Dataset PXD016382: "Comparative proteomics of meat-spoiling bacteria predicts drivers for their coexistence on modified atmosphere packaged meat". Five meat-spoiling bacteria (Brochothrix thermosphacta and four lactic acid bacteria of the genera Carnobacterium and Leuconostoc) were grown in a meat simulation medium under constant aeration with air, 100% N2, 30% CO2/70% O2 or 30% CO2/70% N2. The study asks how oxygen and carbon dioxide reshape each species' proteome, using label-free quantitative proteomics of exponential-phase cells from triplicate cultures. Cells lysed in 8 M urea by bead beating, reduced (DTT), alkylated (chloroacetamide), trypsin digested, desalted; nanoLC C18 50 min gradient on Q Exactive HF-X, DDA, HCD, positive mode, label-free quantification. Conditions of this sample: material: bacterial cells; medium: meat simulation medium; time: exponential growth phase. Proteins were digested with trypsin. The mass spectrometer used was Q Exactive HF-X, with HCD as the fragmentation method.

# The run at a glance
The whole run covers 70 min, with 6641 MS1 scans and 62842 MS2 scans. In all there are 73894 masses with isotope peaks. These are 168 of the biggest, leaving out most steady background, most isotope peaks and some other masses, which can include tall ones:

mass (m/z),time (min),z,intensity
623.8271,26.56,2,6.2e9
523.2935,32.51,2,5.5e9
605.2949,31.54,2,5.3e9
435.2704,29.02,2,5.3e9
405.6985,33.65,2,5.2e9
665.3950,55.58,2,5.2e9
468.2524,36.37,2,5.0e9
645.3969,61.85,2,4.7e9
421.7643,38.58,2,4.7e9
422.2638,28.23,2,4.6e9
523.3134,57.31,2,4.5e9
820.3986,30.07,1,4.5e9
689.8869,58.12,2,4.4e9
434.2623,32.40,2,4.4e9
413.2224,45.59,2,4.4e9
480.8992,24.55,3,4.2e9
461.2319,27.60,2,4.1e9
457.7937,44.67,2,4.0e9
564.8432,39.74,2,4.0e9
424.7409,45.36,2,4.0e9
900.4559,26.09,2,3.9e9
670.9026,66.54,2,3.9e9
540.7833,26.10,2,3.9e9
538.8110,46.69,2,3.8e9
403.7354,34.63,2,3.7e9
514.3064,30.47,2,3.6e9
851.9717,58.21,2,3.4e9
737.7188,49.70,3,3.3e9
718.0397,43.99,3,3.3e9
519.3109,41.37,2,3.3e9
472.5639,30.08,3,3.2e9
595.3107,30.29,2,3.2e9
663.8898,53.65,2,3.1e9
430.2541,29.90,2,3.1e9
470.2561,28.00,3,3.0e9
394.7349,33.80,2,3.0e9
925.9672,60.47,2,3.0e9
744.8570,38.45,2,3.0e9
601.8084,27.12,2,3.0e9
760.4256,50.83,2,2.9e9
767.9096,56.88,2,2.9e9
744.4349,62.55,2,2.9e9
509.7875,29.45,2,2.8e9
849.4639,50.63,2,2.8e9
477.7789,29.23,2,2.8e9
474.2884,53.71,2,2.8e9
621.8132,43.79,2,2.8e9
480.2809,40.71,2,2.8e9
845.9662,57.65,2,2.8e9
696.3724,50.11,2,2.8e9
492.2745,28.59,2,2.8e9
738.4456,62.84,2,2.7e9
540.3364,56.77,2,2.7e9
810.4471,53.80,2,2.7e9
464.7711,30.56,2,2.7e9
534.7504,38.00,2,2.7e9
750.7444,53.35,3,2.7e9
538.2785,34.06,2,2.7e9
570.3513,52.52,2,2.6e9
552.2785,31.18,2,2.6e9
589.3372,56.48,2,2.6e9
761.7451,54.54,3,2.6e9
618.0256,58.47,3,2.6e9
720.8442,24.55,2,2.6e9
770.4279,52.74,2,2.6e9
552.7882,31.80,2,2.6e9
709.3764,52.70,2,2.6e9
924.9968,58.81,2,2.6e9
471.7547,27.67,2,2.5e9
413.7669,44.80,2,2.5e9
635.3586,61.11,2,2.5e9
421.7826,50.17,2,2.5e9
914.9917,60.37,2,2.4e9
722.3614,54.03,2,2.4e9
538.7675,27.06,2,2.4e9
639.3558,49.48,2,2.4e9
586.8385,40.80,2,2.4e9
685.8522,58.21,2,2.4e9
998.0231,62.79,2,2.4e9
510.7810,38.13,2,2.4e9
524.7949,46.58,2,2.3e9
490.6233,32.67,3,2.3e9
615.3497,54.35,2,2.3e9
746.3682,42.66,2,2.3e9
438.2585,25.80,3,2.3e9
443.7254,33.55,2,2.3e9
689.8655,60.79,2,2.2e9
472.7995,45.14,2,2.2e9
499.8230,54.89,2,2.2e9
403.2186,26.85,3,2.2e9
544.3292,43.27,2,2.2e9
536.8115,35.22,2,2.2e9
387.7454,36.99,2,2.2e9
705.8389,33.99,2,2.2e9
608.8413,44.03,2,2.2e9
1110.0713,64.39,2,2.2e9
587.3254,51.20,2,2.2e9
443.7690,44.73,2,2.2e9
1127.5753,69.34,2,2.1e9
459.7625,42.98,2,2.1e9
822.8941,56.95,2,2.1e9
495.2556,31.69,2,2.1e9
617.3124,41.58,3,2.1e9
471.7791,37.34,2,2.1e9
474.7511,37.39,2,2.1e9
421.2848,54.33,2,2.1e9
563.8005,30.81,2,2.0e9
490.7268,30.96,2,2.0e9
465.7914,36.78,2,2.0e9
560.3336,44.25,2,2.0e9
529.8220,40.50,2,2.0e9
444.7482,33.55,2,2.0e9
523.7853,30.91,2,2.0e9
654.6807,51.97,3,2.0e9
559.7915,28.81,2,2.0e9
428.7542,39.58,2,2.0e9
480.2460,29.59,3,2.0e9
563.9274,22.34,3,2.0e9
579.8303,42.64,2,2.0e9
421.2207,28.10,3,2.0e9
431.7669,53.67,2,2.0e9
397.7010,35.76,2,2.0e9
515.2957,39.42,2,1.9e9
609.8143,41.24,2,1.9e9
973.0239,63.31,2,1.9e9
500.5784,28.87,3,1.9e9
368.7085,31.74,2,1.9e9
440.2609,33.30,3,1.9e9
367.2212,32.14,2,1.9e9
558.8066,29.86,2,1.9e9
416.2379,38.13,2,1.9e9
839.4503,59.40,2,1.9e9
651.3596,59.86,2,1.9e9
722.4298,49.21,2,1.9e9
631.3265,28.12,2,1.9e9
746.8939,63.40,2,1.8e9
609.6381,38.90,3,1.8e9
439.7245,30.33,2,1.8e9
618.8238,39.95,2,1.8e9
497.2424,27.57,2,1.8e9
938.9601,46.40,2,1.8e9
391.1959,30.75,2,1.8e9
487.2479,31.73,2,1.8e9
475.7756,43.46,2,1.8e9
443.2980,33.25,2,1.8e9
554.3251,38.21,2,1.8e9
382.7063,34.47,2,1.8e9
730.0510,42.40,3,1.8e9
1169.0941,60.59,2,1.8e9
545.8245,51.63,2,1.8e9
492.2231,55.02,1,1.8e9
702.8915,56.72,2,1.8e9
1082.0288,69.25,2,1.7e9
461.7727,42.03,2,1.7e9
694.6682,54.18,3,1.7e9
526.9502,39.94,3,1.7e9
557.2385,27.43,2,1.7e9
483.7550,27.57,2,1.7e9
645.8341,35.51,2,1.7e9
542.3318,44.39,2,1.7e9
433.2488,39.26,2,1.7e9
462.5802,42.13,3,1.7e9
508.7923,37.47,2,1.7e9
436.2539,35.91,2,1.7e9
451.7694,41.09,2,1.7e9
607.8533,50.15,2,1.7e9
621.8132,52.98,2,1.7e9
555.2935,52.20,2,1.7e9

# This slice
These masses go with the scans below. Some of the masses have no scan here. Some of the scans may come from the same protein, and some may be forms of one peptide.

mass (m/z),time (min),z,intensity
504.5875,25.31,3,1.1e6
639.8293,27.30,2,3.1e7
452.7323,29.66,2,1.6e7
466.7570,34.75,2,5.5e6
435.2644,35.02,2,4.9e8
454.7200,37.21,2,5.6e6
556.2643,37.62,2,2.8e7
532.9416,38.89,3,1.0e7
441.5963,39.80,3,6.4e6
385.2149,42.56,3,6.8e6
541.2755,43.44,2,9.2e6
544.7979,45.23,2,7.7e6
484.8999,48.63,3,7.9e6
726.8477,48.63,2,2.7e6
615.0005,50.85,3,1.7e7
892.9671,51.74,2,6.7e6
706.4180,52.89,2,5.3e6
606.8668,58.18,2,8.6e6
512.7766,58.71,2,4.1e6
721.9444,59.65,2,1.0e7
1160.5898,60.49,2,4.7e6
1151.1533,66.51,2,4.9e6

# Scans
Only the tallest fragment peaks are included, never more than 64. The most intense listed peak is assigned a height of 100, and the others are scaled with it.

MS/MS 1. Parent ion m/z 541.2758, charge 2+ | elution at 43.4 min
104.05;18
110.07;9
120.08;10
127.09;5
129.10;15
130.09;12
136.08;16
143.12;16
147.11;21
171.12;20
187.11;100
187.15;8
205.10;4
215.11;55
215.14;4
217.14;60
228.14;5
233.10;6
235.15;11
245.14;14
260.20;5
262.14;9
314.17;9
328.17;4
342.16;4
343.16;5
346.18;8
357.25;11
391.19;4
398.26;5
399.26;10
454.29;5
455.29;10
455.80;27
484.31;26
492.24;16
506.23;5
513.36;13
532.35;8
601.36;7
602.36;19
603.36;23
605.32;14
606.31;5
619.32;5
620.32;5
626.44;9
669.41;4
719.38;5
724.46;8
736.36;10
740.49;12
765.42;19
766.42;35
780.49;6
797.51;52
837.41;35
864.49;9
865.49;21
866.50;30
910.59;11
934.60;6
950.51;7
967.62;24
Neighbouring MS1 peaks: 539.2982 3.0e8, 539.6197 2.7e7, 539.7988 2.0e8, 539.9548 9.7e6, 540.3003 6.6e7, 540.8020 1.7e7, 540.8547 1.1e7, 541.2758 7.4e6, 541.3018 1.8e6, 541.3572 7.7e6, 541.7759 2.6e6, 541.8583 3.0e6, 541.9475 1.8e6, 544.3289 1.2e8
Proposed peptide: MLTMITEDK 99%
Fragment matches:
104.05	imm(M)
129.10	y1-H2O
130.09	y1-NH3
147.11	y1
217.14	a2
245.14	b2
262.14	y2
328.17	b3-H2O
346.18	b3
391.19	y3
492.24	y4
605.32	y5
736.36	y6
837.41	y7
Another precursor seems to contribute: LGLGNIRPLK, charge 2, m/z 540.86; its peaks: b2 171.12, y2 260.20, y3 357.25, y4 513.36, y5 626.44, b7 724.46, y6 740.49, y7 797.51, y8 910.59, y9 967.62

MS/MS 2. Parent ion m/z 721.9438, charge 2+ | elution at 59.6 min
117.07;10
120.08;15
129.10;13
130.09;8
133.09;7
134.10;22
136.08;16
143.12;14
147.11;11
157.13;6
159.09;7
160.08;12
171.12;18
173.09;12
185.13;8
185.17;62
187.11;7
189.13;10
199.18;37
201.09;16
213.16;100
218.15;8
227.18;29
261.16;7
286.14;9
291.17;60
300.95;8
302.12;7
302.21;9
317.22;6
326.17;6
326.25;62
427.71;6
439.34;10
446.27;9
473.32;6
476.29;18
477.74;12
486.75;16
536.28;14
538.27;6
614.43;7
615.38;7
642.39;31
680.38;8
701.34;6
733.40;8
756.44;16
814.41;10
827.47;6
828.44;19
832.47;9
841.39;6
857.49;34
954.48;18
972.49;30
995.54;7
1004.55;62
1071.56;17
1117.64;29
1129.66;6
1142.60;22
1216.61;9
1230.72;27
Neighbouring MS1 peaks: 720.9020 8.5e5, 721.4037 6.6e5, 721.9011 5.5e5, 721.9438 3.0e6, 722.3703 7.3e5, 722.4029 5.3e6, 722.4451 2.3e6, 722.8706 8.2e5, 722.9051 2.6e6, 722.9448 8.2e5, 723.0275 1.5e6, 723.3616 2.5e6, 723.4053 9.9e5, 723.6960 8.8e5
Proposed peptide: VILLFTNPVEVAK 99%
Fragment matches:
120.08	imm(F)
129.10	y1-H2O
130.09	y1-NH3
143.12	int(VA-CO)
147.11	y1
171.12	int(VA)
185.17	a2
199.18	int(IL-CO)
213.16	b2
218.15	y2
227.18	int(IL)
261.16	int(LF)
317.22	y3
326.17	int(PVE)
326.25	b3
439.34	b4
446.27	y4
642.39	y6
756.44	y7
857.49	y8
1004.55	y9
1117.64	y10
1230.72	y11

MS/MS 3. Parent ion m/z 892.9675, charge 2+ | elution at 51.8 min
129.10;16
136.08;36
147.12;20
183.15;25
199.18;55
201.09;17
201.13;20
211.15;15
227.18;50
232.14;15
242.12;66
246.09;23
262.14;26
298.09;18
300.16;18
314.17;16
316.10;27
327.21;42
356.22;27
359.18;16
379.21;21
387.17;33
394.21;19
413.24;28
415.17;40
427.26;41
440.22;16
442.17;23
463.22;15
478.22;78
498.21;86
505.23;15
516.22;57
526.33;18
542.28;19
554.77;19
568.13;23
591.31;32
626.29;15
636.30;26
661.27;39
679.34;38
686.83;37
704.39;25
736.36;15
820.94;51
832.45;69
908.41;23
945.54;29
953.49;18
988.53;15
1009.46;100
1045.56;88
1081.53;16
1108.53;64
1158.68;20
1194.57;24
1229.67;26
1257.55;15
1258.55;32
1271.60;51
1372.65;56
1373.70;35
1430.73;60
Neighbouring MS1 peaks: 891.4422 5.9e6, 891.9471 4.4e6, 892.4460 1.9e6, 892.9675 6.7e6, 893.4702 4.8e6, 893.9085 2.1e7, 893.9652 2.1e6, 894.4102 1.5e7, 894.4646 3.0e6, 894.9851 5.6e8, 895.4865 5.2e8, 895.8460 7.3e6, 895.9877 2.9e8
Proposed peptide: SGPLGGDQQIGALISEDK 99%
Fragment matches:
129.10	y1-H2O
147.12	y1
242.12	b3
262.14	y2
394.21	b5-H2O
440.22	int(PLGGD)
478.22	y4
591.31	y5
704.39	y6
820.94	y16(2+)
832.45	y8
945.54	y9
953.49	b10
1373.70	y13
1430.73	y14
Another precursor seems to contribute: YDYIAIGGGSGGIASINR, charge 2, m/z 892.46; its peaks: b3 442.17, b5 626.29, y11 988.53, y12 1045.56, y14 1229.67

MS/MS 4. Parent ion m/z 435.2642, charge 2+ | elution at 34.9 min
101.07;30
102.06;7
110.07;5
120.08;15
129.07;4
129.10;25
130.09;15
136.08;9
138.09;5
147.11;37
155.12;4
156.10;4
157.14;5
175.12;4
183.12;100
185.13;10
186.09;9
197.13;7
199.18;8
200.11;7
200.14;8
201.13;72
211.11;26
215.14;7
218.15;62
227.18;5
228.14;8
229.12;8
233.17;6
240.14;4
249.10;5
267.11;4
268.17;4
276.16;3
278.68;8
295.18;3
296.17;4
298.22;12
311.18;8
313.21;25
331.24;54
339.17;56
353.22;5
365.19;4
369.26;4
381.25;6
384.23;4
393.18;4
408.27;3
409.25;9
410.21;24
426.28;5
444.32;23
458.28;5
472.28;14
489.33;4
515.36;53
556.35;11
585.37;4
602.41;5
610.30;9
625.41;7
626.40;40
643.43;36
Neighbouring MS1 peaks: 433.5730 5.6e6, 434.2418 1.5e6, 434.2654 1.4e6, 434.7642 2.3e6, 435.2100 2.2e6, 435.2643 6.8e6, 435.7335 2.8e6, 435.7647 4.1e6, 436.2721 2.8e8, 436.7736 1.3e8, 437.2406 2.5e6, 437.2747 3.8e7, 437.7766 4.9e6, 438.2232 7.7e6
Proposed peptide: INGPLVEK 30%
Fragment matches:
130.09	y1-NH3
147.11	y1
200.14	a2
211.11	b2-NH3
228.14	b2
276.16	y2
365.19	b4-NH3
585.37	y5

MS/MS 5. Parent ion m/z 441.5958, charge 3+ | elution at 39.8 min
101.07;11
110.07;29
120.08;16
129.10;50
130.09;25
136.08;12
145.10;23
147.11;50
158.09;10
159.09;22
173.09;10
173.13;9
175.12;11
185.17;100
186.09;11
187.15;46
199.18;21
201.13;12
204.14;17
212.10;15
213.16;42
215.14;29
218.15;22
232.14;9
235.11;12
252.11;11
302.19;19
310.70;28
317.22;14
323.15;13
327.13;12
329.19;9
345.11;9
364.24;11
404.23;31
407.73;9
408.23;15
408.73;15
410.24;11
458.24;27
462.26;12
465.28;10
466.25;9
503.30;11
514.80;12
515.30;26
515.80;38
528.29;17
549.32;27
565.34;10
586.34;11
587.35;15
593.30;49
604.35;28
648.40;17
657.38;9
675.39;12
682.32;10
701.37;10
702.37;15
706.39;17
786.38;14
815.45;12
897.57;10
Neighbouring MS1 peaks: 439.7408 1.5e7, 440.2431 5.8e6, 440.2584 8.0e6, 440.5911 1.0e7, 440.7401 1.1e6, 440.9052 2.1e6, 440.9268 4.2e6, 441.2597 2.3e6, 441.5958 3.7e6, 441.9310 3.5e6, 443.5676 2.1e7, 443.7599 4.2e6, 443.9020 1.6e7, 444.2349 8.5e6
Proposed peptide: LIHGQVATVWAK 99%
Fragment matches:
101.07	imm(Q)
110.07	imm(H)
129.10	y1-H2O
130.09	y1-NH3
147.11	y1
159.09	imm(W)
199.18	a2
201.13	y2-NH3
218.15	y2
323.15	int(HGQ)
329.19	y6-H2O(2+)
364.24	b3
404.23	y3
458.24	int(ATVW)
503.30	y4
549.32	b5
586.34	y5-H2O
604.35	y5
648.40	b6
657.38	y6-H2O
675.39	y6

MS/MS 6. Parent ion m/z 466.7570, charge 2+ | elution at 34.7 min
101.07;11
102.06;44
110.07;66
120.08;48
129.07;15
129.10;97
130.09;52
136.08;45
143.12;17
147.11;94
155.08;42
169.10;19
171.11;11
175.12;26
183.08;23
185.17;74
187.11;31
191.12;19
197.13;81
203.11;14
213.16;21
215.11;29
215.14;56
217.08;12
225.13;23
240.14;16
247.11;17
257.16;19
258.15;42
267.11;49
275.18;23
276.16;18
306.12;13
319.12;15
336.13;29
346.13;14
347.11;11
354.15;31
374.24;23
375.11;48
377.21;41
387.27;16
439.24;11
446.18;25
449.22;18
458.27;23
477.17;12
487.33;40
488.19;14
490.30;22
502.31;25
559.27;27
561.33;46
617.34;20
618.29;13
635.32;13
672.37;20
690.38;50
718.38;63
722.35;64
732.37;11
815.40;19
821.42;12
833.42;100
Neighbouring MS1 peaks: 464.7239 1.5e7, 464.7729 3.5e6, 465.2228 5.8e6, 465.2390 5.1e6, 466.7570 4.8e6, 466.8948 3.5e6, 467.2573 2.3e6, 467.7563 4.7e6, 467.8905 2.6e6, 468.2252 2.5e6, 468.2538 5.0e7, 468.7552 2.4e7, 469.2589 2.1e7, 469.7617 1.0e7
Proposed peptide: EIEALTEK 99%
Fragment matches:
102.06	a1
129.10	y1-H2O
130.09	y1-NH3
147.11	y1
215.14	a2
225.13	b2-H2O
258.15	y2-H2O
276.16	y2
377.21	y3
490.30	y4
561.33	y5
672.37	y6-H2O
690.38	y6

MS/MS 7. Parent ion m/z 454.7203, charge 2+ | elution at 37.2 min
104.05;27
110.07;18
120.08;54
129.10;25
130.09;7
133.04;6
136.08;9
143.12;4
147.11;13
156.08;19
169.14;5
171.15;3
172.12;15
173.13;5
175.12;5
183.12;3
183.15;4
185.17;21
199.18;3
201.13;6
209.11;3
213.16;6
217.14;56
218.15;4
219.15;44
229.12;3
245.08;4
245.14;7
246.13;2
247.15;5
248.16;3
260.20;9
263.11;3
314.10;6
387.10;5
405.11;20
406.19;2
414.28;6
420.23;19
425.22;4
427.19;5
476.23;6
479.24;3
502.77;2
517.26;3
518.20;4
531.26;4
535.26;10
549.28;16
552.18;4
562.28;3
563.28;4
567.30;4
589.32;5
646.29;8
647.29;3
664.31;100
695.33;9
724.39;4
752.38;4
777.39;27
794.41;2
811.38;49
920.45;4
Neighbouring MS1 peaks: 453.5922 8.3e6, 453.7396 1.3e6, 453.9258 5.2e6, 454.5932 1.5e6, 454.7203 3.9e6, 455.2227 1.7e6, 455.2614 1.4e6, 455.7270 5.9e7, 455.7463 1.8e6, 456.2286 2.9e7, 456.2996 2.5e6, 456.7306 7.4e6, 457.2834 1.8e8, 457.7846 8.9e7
Proposed peptide: MLEDC(+57.02)LK 99%
Fragment matches:
104.05	imm(M)
129.10	y1-H2O
130.09	y1-NH3
133.04	imm(C(cam))
147.11	y1
217.14	a2
245.14	b2
260.20	y2
387.10	int(EDC(+57.02)-H2O)
405.11	int(EDC(+57.02))
420.23	y3
518.20	int(LEDC(+57.02))
535.26	y4
646.29	y5-H2O
664.31	y5
777.39	y6

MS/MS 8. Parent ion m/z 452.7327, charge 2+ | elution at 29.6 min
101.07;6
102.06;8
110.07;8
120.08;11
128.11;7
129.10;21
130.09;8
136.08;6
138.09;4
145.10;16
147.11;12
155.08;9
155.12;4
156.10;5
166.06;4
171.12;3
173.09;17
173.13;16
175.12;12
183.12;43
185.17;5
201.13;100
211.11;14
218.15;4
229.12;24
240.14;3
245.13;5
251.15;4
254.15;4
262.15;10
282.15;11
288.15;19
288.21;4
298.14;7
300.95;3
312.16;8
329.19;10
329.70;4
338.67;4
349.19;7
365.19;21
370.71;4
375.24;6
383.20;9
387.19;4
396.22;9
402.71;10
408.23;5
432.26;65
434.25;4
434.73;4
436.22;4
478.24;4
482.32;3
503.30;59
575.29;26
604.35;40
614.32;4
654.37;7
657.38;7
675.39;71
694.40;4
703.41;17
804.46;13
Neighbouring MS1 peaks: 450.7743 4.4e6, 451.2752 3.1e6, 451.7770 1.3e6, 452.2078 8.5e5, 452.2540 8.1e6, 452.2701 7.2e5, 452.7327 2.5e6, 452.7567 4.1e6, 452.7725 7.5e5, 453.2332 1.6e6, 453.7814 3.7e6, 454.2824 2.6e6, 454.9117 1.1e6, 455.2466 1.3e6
Proposed peptide: EVTPEAMK 85%
Fragment matches:
102.06	a1
129.10	y1-H2O
130.09	y1-NH3
147.11	y1
201.13	a2
211.11	b2-H2O
229.12	b2
288.15	y5(2+)
298.14	int(PEA)
312.16	b3-H2O
338.67	y6(2+)
349.19	y3
478.24	y4
575.29	y5

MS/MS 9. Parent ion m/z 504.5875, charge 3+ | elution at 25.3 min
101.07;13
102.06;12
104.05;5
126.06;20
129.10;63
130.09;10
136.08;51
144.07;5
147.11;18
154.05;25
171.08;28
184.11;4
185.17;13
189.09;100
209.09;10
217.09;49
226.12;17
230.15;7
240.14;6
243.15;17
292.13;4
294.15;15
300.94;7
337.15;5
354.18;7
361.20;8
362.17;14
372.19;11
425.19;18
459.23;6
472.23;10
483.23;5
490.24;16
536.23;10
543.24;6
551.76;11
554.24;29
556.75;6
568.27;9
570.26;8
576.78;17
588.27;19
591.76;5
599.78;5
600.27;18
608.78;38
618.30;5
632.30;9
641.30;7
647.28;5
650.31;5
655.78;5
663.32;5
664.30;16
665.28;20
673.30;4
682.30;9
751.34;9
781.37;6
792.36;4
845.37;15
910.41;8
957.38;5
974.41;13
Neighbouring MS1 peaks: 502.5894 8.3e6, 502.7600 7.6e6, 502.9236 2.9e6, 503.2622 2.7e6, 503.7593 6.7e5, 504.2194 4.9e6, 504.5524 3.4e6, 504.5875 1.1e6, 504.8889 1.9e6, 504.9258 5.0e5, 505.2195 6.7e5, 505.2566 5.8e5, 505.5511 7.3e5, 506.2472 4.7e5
Proposed peptide: QDSKKM(+15.99)LEDC(+57.02)LK selected as M+1 35%
Fragment matches:
101.07	a1
104.05	imm(M)
130.09	y1-NH3
147.11	y1
459.23	b4
647.28	y5-NH3
664.30	y5

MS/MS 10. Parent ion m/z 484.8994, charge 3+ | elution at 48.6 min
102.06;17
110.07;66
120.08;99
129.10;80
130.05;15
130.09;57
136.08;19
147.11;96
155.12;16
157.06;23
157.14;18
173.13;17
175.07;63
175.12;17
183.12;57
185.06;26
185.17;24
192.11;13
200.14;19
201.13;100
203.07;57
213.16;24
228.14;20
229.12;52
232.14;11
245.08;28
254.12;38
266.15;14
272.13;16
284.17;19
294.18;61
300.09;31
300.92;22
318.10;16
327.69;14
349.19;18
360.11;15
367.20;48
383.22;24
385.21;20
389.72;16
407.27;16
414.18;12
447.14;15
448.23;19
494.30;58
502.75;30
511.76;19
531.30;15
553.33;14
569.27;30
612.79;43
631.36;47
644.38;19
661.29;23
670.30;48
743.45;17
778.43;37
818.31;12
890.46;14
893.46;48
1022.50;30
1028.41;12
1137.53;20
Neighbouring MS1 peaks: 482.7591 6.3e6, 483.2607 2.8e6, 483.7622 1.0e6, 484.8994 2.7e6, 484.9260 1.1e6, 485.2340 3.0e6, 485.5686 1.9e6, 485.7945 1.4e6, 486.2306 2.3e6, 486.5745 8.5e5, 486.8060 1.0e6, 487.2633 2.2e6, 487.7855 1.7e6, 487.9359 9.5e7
Proposed peptide: IDSDEDFHSLFK 99%
Fragment matches:
102.06	imm(E)
110.07	imm(H)
120.08	imm(F)
129.10	y1-H2O
130.09	y1-NH3
147.11	y1
175.07	int(DS-CO)
185.06	int(DS-H2O)
201.13	a2
203.07	int(DS)
229.12	b2
245.08	int(DE)
294.18	y2
300.09	int(DSD-H2O)
318.10	int(DSD)
360.11	int(DED)
389.72	y6(2+)
407.27	y3
447.14	int(DSDE)
494.30	y4
502.75	y8-H2O(2+)
511.76	y8(2+)
569.27	y9(2+)
612.79	y10(2+)
631.36	y5
661.29	y11-H2O(2+)
670.30	y11(2+)
778.43	y6
893.46	y7
1022.50	y8
1028.41	b9-H2O
1137.53	y9

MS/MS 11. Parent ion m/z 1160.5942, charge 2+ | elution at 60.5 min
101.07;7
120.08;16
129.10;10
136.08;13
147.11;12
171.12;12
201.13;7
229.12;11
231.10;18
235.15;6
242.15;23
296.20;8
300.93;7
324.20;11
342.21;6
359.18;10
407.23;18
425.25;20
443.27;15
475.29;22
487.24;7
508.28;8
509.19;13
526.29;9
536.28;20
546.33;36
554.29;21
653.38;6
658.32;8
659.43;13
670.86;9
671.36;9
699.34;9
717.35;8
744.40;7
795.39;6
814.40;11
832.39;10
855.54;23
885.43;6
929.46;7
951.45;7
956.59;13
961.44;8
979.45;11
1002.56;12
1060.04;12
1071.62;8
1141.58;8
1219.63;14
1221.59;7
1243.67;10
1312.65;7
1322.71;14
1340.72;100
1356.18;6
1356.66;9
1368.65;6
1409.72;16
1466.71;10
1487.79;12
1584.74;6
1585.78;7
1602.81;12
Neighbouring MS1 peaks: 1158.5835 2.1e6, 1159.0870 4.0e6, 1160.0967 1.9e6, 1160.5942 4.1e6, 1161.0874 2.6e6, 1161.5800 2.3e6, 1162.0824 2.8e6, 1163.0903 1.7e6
Proposed peptide: MVQAGIYFPTVNIGAMGYTTGK selected as M+1 60%
Fragment matches:
101.07	imm(Q)
120.08	imm(F)
129.10	y1-H2O
136.08	imm(Y)
147.11	y1
359.18	b3
487.24	b5
885.43	y9
1409.72	y14

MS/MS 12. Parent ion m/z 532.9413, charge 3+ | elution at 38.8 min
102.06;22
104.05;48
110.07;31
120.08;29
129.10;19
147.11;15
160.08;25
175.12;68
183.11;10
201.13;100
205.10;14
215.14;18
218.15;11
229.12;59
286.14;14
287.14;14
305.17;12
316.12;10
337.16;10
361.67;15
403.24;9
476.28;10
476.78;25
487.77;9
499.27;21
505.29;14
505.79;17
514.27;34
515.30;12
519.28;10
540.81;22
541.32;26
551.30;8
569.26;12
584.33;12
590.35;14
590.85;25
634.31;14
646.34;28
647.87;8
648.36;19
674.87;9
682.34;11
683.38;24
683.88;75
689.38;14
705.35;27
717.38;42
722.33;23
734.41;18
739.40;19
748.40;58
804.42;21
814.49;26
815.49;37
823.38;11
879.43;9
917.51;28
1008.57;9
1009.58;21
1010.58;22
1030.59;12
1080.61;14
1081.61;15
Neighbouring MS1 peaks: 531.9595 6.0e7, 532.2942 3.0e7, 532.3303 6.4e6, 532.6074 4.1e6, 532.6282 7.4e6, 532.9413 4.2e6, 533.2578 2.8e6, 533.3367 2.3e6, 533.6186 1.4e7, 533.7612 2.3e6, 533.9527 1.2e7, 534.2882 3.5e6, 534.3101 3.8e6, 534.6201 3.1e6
Proposed peptide: no reliable match

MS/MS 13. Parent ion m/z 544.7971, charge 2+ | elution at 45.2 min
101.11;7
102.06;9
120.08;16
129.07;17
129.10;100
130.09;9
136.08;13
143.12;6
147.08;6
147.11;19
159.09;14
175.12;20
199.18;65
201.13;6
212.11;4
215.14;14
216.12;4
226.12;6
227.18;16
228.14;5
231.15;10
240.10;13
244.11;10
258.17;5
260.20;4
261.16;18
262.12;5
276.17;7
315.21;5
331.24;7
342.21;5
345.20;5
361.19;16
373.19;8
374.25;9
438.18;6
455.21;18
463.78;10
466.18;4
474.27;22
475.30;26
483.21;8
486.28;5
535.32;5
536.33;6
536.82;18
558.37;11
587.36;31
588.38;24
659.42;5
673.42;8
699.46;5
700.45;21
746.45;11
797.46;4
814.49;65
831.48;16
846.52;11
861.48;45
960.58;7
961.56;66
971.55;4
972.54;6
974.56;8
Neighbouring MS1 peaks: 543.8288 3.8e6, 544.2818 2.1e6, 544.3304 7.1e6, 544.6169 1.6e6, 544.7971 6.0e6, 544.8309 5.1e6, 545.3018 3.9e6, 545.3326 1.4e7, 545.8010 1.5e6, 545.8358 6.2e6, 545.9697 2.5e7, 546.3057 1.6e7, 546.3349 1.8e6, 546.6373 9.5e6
Proposed peptide: EQGWITLNK 99%
Fragment matches:
101.11	imm(K)
102.06	a1
129.10	y1-H2O
130.09	y1-NH3
147.11	y1
159.09	imm(W)
240.10	b2-H2O
261.16	y2
374.25	y3
475.30	y4
483.21	b4-H2O
588.38	y5
831.48	y7
Another precursor seems to contribute: IIDSTGGLALK, charge 2, m/z 544.33; its peaks: b2 227.18, y2 260.20, y3 331.24, b3 342.21, y6 558.37, y7 659.42, y8 746.45, y9 861.48, y10 974.56

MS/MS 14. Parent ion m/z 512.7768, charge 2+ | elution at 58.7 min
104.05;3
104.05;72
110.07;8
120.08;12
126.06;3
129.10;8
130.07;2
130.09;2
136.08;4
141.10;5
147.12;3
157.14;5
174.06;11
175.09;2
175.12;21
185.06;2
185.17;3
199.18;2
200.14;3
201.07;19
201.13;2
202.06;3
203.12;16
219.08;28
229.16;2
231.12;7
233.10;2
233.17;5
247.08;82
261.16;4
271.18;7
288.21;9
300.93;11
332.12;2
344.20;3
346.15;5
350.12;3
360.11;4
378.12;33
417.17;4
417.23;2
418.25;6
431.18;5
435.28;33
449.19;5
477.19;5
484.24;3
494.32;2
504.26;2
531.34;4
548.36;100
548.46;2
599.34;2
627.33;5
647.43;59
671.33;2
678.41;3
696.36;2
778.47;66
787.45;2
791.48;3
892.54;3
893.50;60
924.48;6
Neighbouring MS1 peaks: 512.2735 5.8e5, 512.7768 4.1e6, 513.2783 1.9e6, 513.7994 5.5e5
Proposed peptide: MDMVIFLR 99%
Fragment matches:
104.05	imm(M)
120.08	imm(F)
175.12	y1
203.12	int(MV-CO)
219.08	a2
231.12	int(MV)
233.17	int(IF-CO)
247.08	b2
261.16	int(IF)
271.18	y2-NH3
288.21	y2
344.20	int(MVI)
346.15	int(DMV)
350.12	a3
360.11	b3-H2O
378.12	b3
418.25	y3-NH3
435.28	y3
449.19	a4
477.19	b4
504.26	parent-NH3(2+)
531.34	y4-NH3
548.36	y4
647.43	y5
778.47	y6
893.50	y7

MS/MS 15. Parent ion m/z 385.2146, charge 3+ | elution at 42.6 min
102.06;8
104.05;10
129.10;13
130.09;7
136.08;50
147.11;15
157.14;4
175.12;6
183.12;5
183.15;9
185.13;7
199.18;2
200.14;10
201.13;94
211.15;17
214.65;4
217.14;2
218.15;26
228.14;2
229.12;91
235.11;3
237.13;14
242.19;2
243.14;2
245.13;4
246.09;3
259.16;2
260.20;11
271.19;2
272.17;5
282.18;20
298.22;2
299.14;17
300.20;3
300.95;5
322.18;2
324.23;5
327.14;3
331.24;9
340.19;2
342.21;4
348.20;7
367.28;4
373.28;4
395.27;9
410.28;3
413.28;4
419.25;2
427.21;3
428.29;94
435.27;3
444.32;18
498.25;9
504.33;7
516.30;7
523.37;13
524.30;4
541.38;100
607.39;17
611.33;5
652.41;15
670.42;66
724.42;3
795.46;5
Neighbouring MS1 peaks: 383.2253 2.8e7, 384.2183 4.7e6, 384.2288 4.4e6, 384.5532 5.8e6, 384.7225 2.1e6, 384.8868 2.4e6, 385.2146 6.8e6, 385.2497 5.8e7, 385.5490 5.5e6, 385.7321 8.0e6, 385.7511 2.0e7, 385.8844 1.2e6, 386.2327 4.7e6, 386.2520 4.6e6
Proposed peptide: MNIALIAHDR 90%
Fragment matches:
104.05	imm(M)
175.12	y1
246.09	b2
427.21	y3
498.25	y4
611.33	y5
724.42	y6
795.46	y7
Another precursor seems to contribute: VELPIAK, charge 2, m/z 385.25; its peaks: y1 147.11, y2 218.15, b2 229.12, y3 331.24, b3 342.21, y4 428.29, y5 541.38, y6 670.42

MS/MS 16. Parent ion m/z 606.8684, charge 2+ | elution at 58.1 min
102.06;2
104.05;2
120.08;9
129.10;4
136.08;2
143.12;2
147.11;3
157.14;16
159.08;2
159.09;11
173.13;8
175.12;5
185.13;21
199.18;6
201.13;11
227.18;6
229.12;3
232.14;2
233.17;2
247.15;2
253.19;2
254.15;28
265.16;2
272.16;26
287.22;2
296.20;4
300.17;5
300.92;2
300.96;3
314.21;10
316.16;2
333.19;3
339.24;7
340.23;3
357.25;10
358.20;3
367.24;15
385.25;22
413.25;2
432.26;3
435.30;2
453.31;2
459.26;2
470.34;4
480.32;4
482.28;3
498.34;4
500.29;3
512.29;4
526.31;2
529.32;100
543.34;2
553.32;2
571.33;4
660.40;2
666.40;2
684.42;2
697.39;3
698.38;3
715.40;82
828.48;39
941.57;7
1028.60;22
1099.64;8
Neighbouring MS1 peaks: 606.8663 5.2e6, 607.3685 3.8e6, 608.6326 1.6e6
Proposed peptide: IASLLWPVTGR 99%
Fragment matches:
157.14	a2
159.08	int(AS)
159.09	imm(W)
173.13	int(SL-CO)
175.12	y1
185.13	b2
199.18	int(LL-CO)
201.13	int(SL)
227.18	int(LL)
232.14	y2
254.15	b3-H2O
265.16	y5(2+)
272.16	b3
296.20	int(SLL-H2O)
300.17	int(LW)
314.21	int(SLL)
316.16	y3-NH3
333.19	y3
357.25	a4
358.20	y6(2+)
367.24	b4-H2O
385.25	b4
432.26	y4
470.34	a5
480.32	b5-H2O
498.34	b5
500.29	int(SLLW)
512.29	y5-NH3
529.32	y5
666.40	b6-H2O
684.42	b6
697.39	y6-H2O
698.38	y6-NH3
715.40	y6
828.48	y7
941.57	y8
1028.60	y9
1099.64	y10

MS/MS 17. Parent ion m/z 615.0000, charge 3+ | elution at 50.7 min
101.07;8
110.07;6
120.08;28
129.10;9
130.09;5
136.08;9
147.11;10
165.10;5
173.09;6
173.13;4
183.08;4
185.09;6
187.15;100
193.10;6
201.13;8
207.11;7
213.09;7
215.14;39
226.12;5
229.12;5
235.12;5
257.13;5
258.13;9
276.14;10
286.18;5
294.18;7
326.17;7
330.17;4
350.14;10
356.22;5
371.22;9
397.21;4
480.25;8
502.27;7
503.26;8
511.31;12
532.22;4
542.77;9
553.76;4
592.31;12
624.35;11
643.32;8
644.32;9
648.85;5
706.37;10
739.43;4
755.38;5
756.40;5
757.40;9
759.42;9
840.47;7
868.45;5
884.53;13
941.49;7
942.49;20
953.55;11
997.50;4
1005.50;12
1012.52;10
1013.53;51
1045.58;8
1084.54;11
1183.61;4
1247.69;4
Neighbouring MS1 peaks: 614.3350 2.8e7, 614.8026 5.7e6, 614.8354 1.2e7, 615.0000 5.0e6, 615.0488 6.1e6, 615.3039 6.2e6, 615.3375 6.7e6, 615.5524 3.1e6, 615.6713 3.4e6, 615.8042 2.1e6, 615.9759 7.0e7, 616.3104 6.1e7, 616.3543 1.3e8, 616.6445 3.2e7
Proposed peptide: DPLAAQPHEPDVTALIR 90%
Fragment matches:
101.07	imm(Q)
110.07	imm(H)
185.09	a2
213.09	b2
326.17	b3
397.21	b4
624.35	y11(2+)
759.42	y14(2+)
884.53	y8
1247.69	y11
Another precursor seems to contribute: TLAGQLYGEFK, charge 2, m/z 613.83; its peaks: y1 147.11, b2 215.14, b3 286.18, y2 294.18, y4 480.25, y5 643.32, y6 756.40, y8 941.49, y9 1012.52

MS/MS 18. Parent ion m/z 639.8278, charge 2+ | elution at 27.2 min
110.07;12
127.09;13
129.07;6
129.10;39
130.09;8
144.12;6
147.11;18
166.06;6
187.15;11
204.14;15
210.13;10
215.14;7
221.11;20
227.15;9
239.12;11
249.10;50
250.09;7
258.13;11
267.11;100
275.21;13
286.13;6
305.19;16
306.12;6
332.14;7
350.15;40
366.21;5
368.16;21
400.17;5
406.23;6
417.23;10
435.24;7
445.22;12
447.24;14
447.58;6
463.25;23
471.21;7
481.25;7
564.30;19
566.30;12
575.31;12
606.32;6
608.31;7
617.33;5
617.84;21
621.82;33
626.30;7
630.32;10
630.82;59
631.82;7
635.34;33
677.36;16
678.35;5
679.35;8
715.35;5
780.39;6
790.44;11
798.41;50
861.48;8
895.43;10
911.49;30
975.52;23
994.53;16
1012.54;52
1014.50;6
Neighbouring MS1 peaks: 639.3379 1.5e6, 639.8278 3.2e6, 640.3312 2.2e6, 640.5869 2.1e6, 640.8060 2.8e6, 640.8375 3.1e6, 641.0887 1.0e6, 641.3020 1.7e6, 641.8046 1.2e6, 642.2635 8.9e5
Proposed peptide: EHTLYATGTTGK 99%
Fragment matches:
110.07	imm(H)
129.10	y1-H2O
130.09	y1-NH3
147.11	y1
187.15	int(TL-CO)
204.14	y2
215.14	int(TL)
239.12	a2
249.10	b2-H2O
267.11	b2
305.19	y3
350.15	b3-H2O
368.16	b3
406.23	y4
447.24	y9-H2O(2+)
481.25	b4
564.30	y6
566.30	y11-H2O(2+)
575.31	y11(2+)
626.30	b5-H2O
630.82	parent-H2O(2+)
635.34	y7
715.35	b6
780.39	y8-H2O
798.41	y8
911.49	y9
994.53	y10-H2O
1012.54	y10

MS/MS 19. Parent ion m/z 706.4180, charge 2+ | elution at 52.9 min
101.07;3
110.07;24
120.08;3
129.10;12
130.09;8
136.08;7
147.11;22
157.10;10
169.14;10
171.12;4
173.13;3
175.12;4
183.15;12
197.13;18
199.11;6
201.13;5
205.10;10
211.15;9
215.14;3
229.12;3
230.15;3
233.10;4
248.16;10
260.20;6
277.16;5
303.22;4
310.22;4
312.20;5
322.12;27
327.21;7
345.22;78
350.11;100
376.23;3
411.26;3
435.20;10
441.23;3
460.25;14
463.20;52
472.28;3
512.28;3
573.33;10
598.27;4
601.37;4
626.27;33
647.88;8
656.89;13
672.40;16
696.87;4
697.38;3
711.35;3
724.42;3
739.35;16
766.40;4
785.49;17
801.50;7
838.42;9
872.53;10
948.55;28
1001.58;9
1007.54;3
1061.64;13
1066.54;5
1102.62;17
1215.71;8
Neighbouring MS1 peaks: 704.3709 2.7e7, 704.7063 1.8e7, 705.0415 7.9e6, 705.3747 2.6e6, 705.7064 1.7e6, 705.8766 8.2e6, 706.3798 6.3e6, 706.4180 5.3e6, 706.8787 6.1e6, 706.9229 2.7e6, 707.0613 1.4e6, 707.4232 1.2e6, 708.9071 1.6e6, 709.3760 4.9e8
Proposed peptide: VPLTEASINNIIK 99%
Fragment matches:
129.10	y1-H2O
130.09	y1-NH3
147.11	y1
169.14	a2
197.13	b2
260.20	y2
310.22	b3
411.26	b4
601.37	y5
647.88	y12-H2O(2+)
656.89	y12(2+)
801.50	y7
872.53	y8
1001.58	y9
1102.62	y10
1215.71	y11

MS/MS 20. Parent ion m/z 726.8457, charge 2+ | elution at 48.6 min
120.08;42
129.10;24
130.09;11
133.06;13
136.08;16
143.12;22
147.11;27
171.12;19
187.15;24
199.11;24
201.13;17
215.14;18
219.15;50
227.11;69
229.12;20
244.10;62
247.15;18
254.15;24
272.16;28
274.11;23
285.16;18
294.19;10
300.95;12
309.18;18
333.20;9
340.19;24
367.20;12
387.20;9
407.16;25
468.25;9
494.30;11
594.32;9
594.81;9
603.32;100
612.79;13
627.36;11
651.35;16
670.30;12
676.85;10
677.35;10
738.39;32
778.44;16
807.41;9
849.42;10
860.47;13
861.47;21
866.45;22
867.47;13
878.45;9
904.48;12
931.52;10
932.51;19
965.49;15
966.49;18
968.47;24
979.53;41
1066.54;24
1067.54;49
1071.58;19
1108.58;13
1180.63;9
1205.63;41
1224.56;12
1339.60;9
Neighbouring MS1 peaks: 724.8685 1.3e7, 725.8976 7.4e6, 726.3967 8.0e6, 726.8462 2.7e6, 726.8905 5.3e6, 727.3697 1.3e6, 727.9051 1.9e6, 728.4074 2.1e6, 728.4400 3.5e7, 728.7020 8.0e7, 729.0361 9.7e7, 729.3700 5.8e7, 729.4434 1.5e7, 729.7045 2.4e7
The same neutral mass as scan 10, at another charge and at about the same time. Shared peaks include scan 10's b2, y1, y2, y4, y6, y10(2+) and y11(2+).
Proposed peptide: IDSDEDFHSLFK 90%
Fragment matches:
120.08	imm(F)
129.10	y1-H2O
130.09	y1-NH3
147.11	y1
201.13	a2
229.12	b2
294.19	y2
494.30	y4
612.79	y10(2+)
670.30	y11(2+)
778.44	y6
1224.56	y10
1339.60	y11

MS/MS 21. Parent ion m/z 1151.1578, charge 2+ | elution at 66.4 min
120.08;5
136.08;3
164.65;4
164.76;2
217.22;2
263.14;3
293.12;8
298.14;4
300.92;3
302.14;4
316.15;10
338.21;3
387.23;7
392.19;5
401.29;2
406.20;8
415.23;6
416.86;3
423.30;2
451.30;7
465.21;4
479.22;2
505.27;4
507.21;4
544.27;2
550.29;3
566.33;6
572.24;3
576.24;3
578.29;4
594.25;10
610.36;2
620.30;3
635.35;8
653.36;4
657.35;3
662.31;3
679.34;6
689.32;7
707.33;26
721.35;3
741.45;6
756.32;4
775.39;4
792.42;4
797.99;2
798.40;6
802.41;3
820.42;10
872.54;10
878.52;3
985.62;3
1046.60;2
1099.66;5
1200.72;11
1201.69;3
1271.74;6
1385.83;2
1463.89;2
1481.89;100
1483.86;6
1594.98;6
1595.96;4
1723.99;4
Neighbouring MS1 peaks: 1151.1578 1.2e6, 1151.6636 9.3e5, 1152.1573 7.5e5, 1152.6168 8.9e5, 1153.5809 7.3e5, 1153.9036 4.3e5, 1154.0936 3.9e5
Proposed peptide: LSDVYEIPLATNIGTAEILLR 90%
Fragment matches:
136.08	imm(Y)
263.14	int(VY)
293.12	int(YE)
298.14	b3-H2O
302.14	int(SDV)
316.15	b3
387.23	a4
392.19	int(VYE)
401.29	y3
406.20	int(YEI)
415.23	b4
465.21	int(SDVY)
505.27	int(VYEI)
507.21	int(DVYE)
578.29	b5
610.36	int(PLATNI)
679.34	a6
689.32	b6-H2O
707.33	b6
741.45	y14(2+)
792.42	a7
797.99	y15(2+)
802.41	b7-H2O
820.42	b7
872.54	y8
985.62	y9
1099.66	y10
1200.72	y11
1271.74	y12
1463.89	y14-H2O
1481.89	y14
1594.98	y15
1723.99	y16

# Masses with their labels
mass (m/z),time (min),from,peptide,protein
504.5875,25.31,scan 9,QDSKKM(+15.99)LEDC(+57.02)LK selected as M+1 (only a guess),"TetR family transcriptional regulator (A0AAW9K1M7), if the peptide is right"
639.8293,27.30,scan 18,EHTLYATGTTGK,mgsA
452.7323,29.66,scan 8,EVTPEAMK,TetR family transcriptional regulator (A0AAW9K1M7)
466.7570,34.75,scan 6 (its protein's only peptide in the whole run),EIEALTEK,Serine/threonine-protein kinase (A0AAW9K840) (rests on one peptide)
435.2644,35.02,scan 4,INGPLVEK (only a guess),"Alkaline phosphatase family protein (A0AAW9JXA8), if the peptide is right"
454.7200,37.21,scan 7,MLEDC(+57.02)LK,TetR family transcriptional regulator (A0AAW9K1M7)
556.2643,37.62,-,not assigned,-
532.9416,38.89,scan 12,not assigned,-
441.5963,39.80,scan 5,LIHGQVATVWAK,PTS sugar transporter subunit IIB (A0AAW9K9T7)
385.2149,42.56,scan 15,MNIALIAHDR,mgsA
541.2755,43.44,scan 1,MLTMITEDK,TetR family transcriptional regulator (A0AAW9K1M7)
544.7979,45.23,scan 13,EQGWITLNK,Alkaline phosphatase family protein (A0AAW9JXA8)
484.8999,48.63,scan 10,IDSDEDFHSLFK,TetR family transcriptional regulator (A0AAW9K1M7)
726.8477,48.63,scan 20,IDSDEDFHSLFK,TetR family transcriptional regulator (A0AAW9K1M7)
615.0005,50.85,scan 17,DPLAAQPHEPDVTALIR,mgsA
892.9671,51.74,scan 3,SGPLGGDQQIGALISEDK,mgsA
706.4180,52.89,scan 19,VPLTEASINNIIK,TetR family transcriptional regulator (A0AAW9K1M7)
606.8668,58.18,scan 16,IASLLWPVTGR,Alkaline phosphatase family protein (A0AAW9JXA8)
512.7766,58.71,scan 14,MDMVIFLR,mgsA
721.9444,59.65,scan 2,VILLFTNPVEVAK,PTS sugar transporter subunit IIB (A0AAW9K9T7)
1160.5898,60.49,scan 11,MVQAGIYFPTVNIGAMGYTTGK selected as M+1 (uncertain),"PTS sugar transporter subunit IIB (A0AAW9K9T7), if the peptide is right"
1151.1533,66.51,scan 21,LSDVYEIPLATNIGTAEILLR,mgsA

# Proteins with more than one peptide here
- Scans 1, 7, 8, 10, 19 and 20: 5 peptides of TetR family transcriptional regulator (RAK27_01390, A0AAW9K1M7). These scans cover residues 28-40, 74-80, 97-105, 124-131 and 157-168 of its 214 residues. Scan 9 may belong here too.
- Scans 2 and 5: 2 peptides of PTS sugar transporter subunit IIB (RAK27_14610, A0AAW9K9T7). These scans cover residues 14-25 and 81-93 of its 164 residues. Scan 11 may belong here too.
- Scans 3, 14, 15, 17, 18 and 21: 6 peptides of Methylglyoxal synthase (mgsA, A0AAW9K6P3). These scans cover residues 1-10, 28-39 and 54-117 of its 140 residues.
- Scans 13 and 16: 2 peptides of Alkaline phosphatase family protein (RAK27_01535, A0AAW9JXA8). These scans cover residues 105-115 and 260-268 of its 426 residues. Scan 4 may belong here too.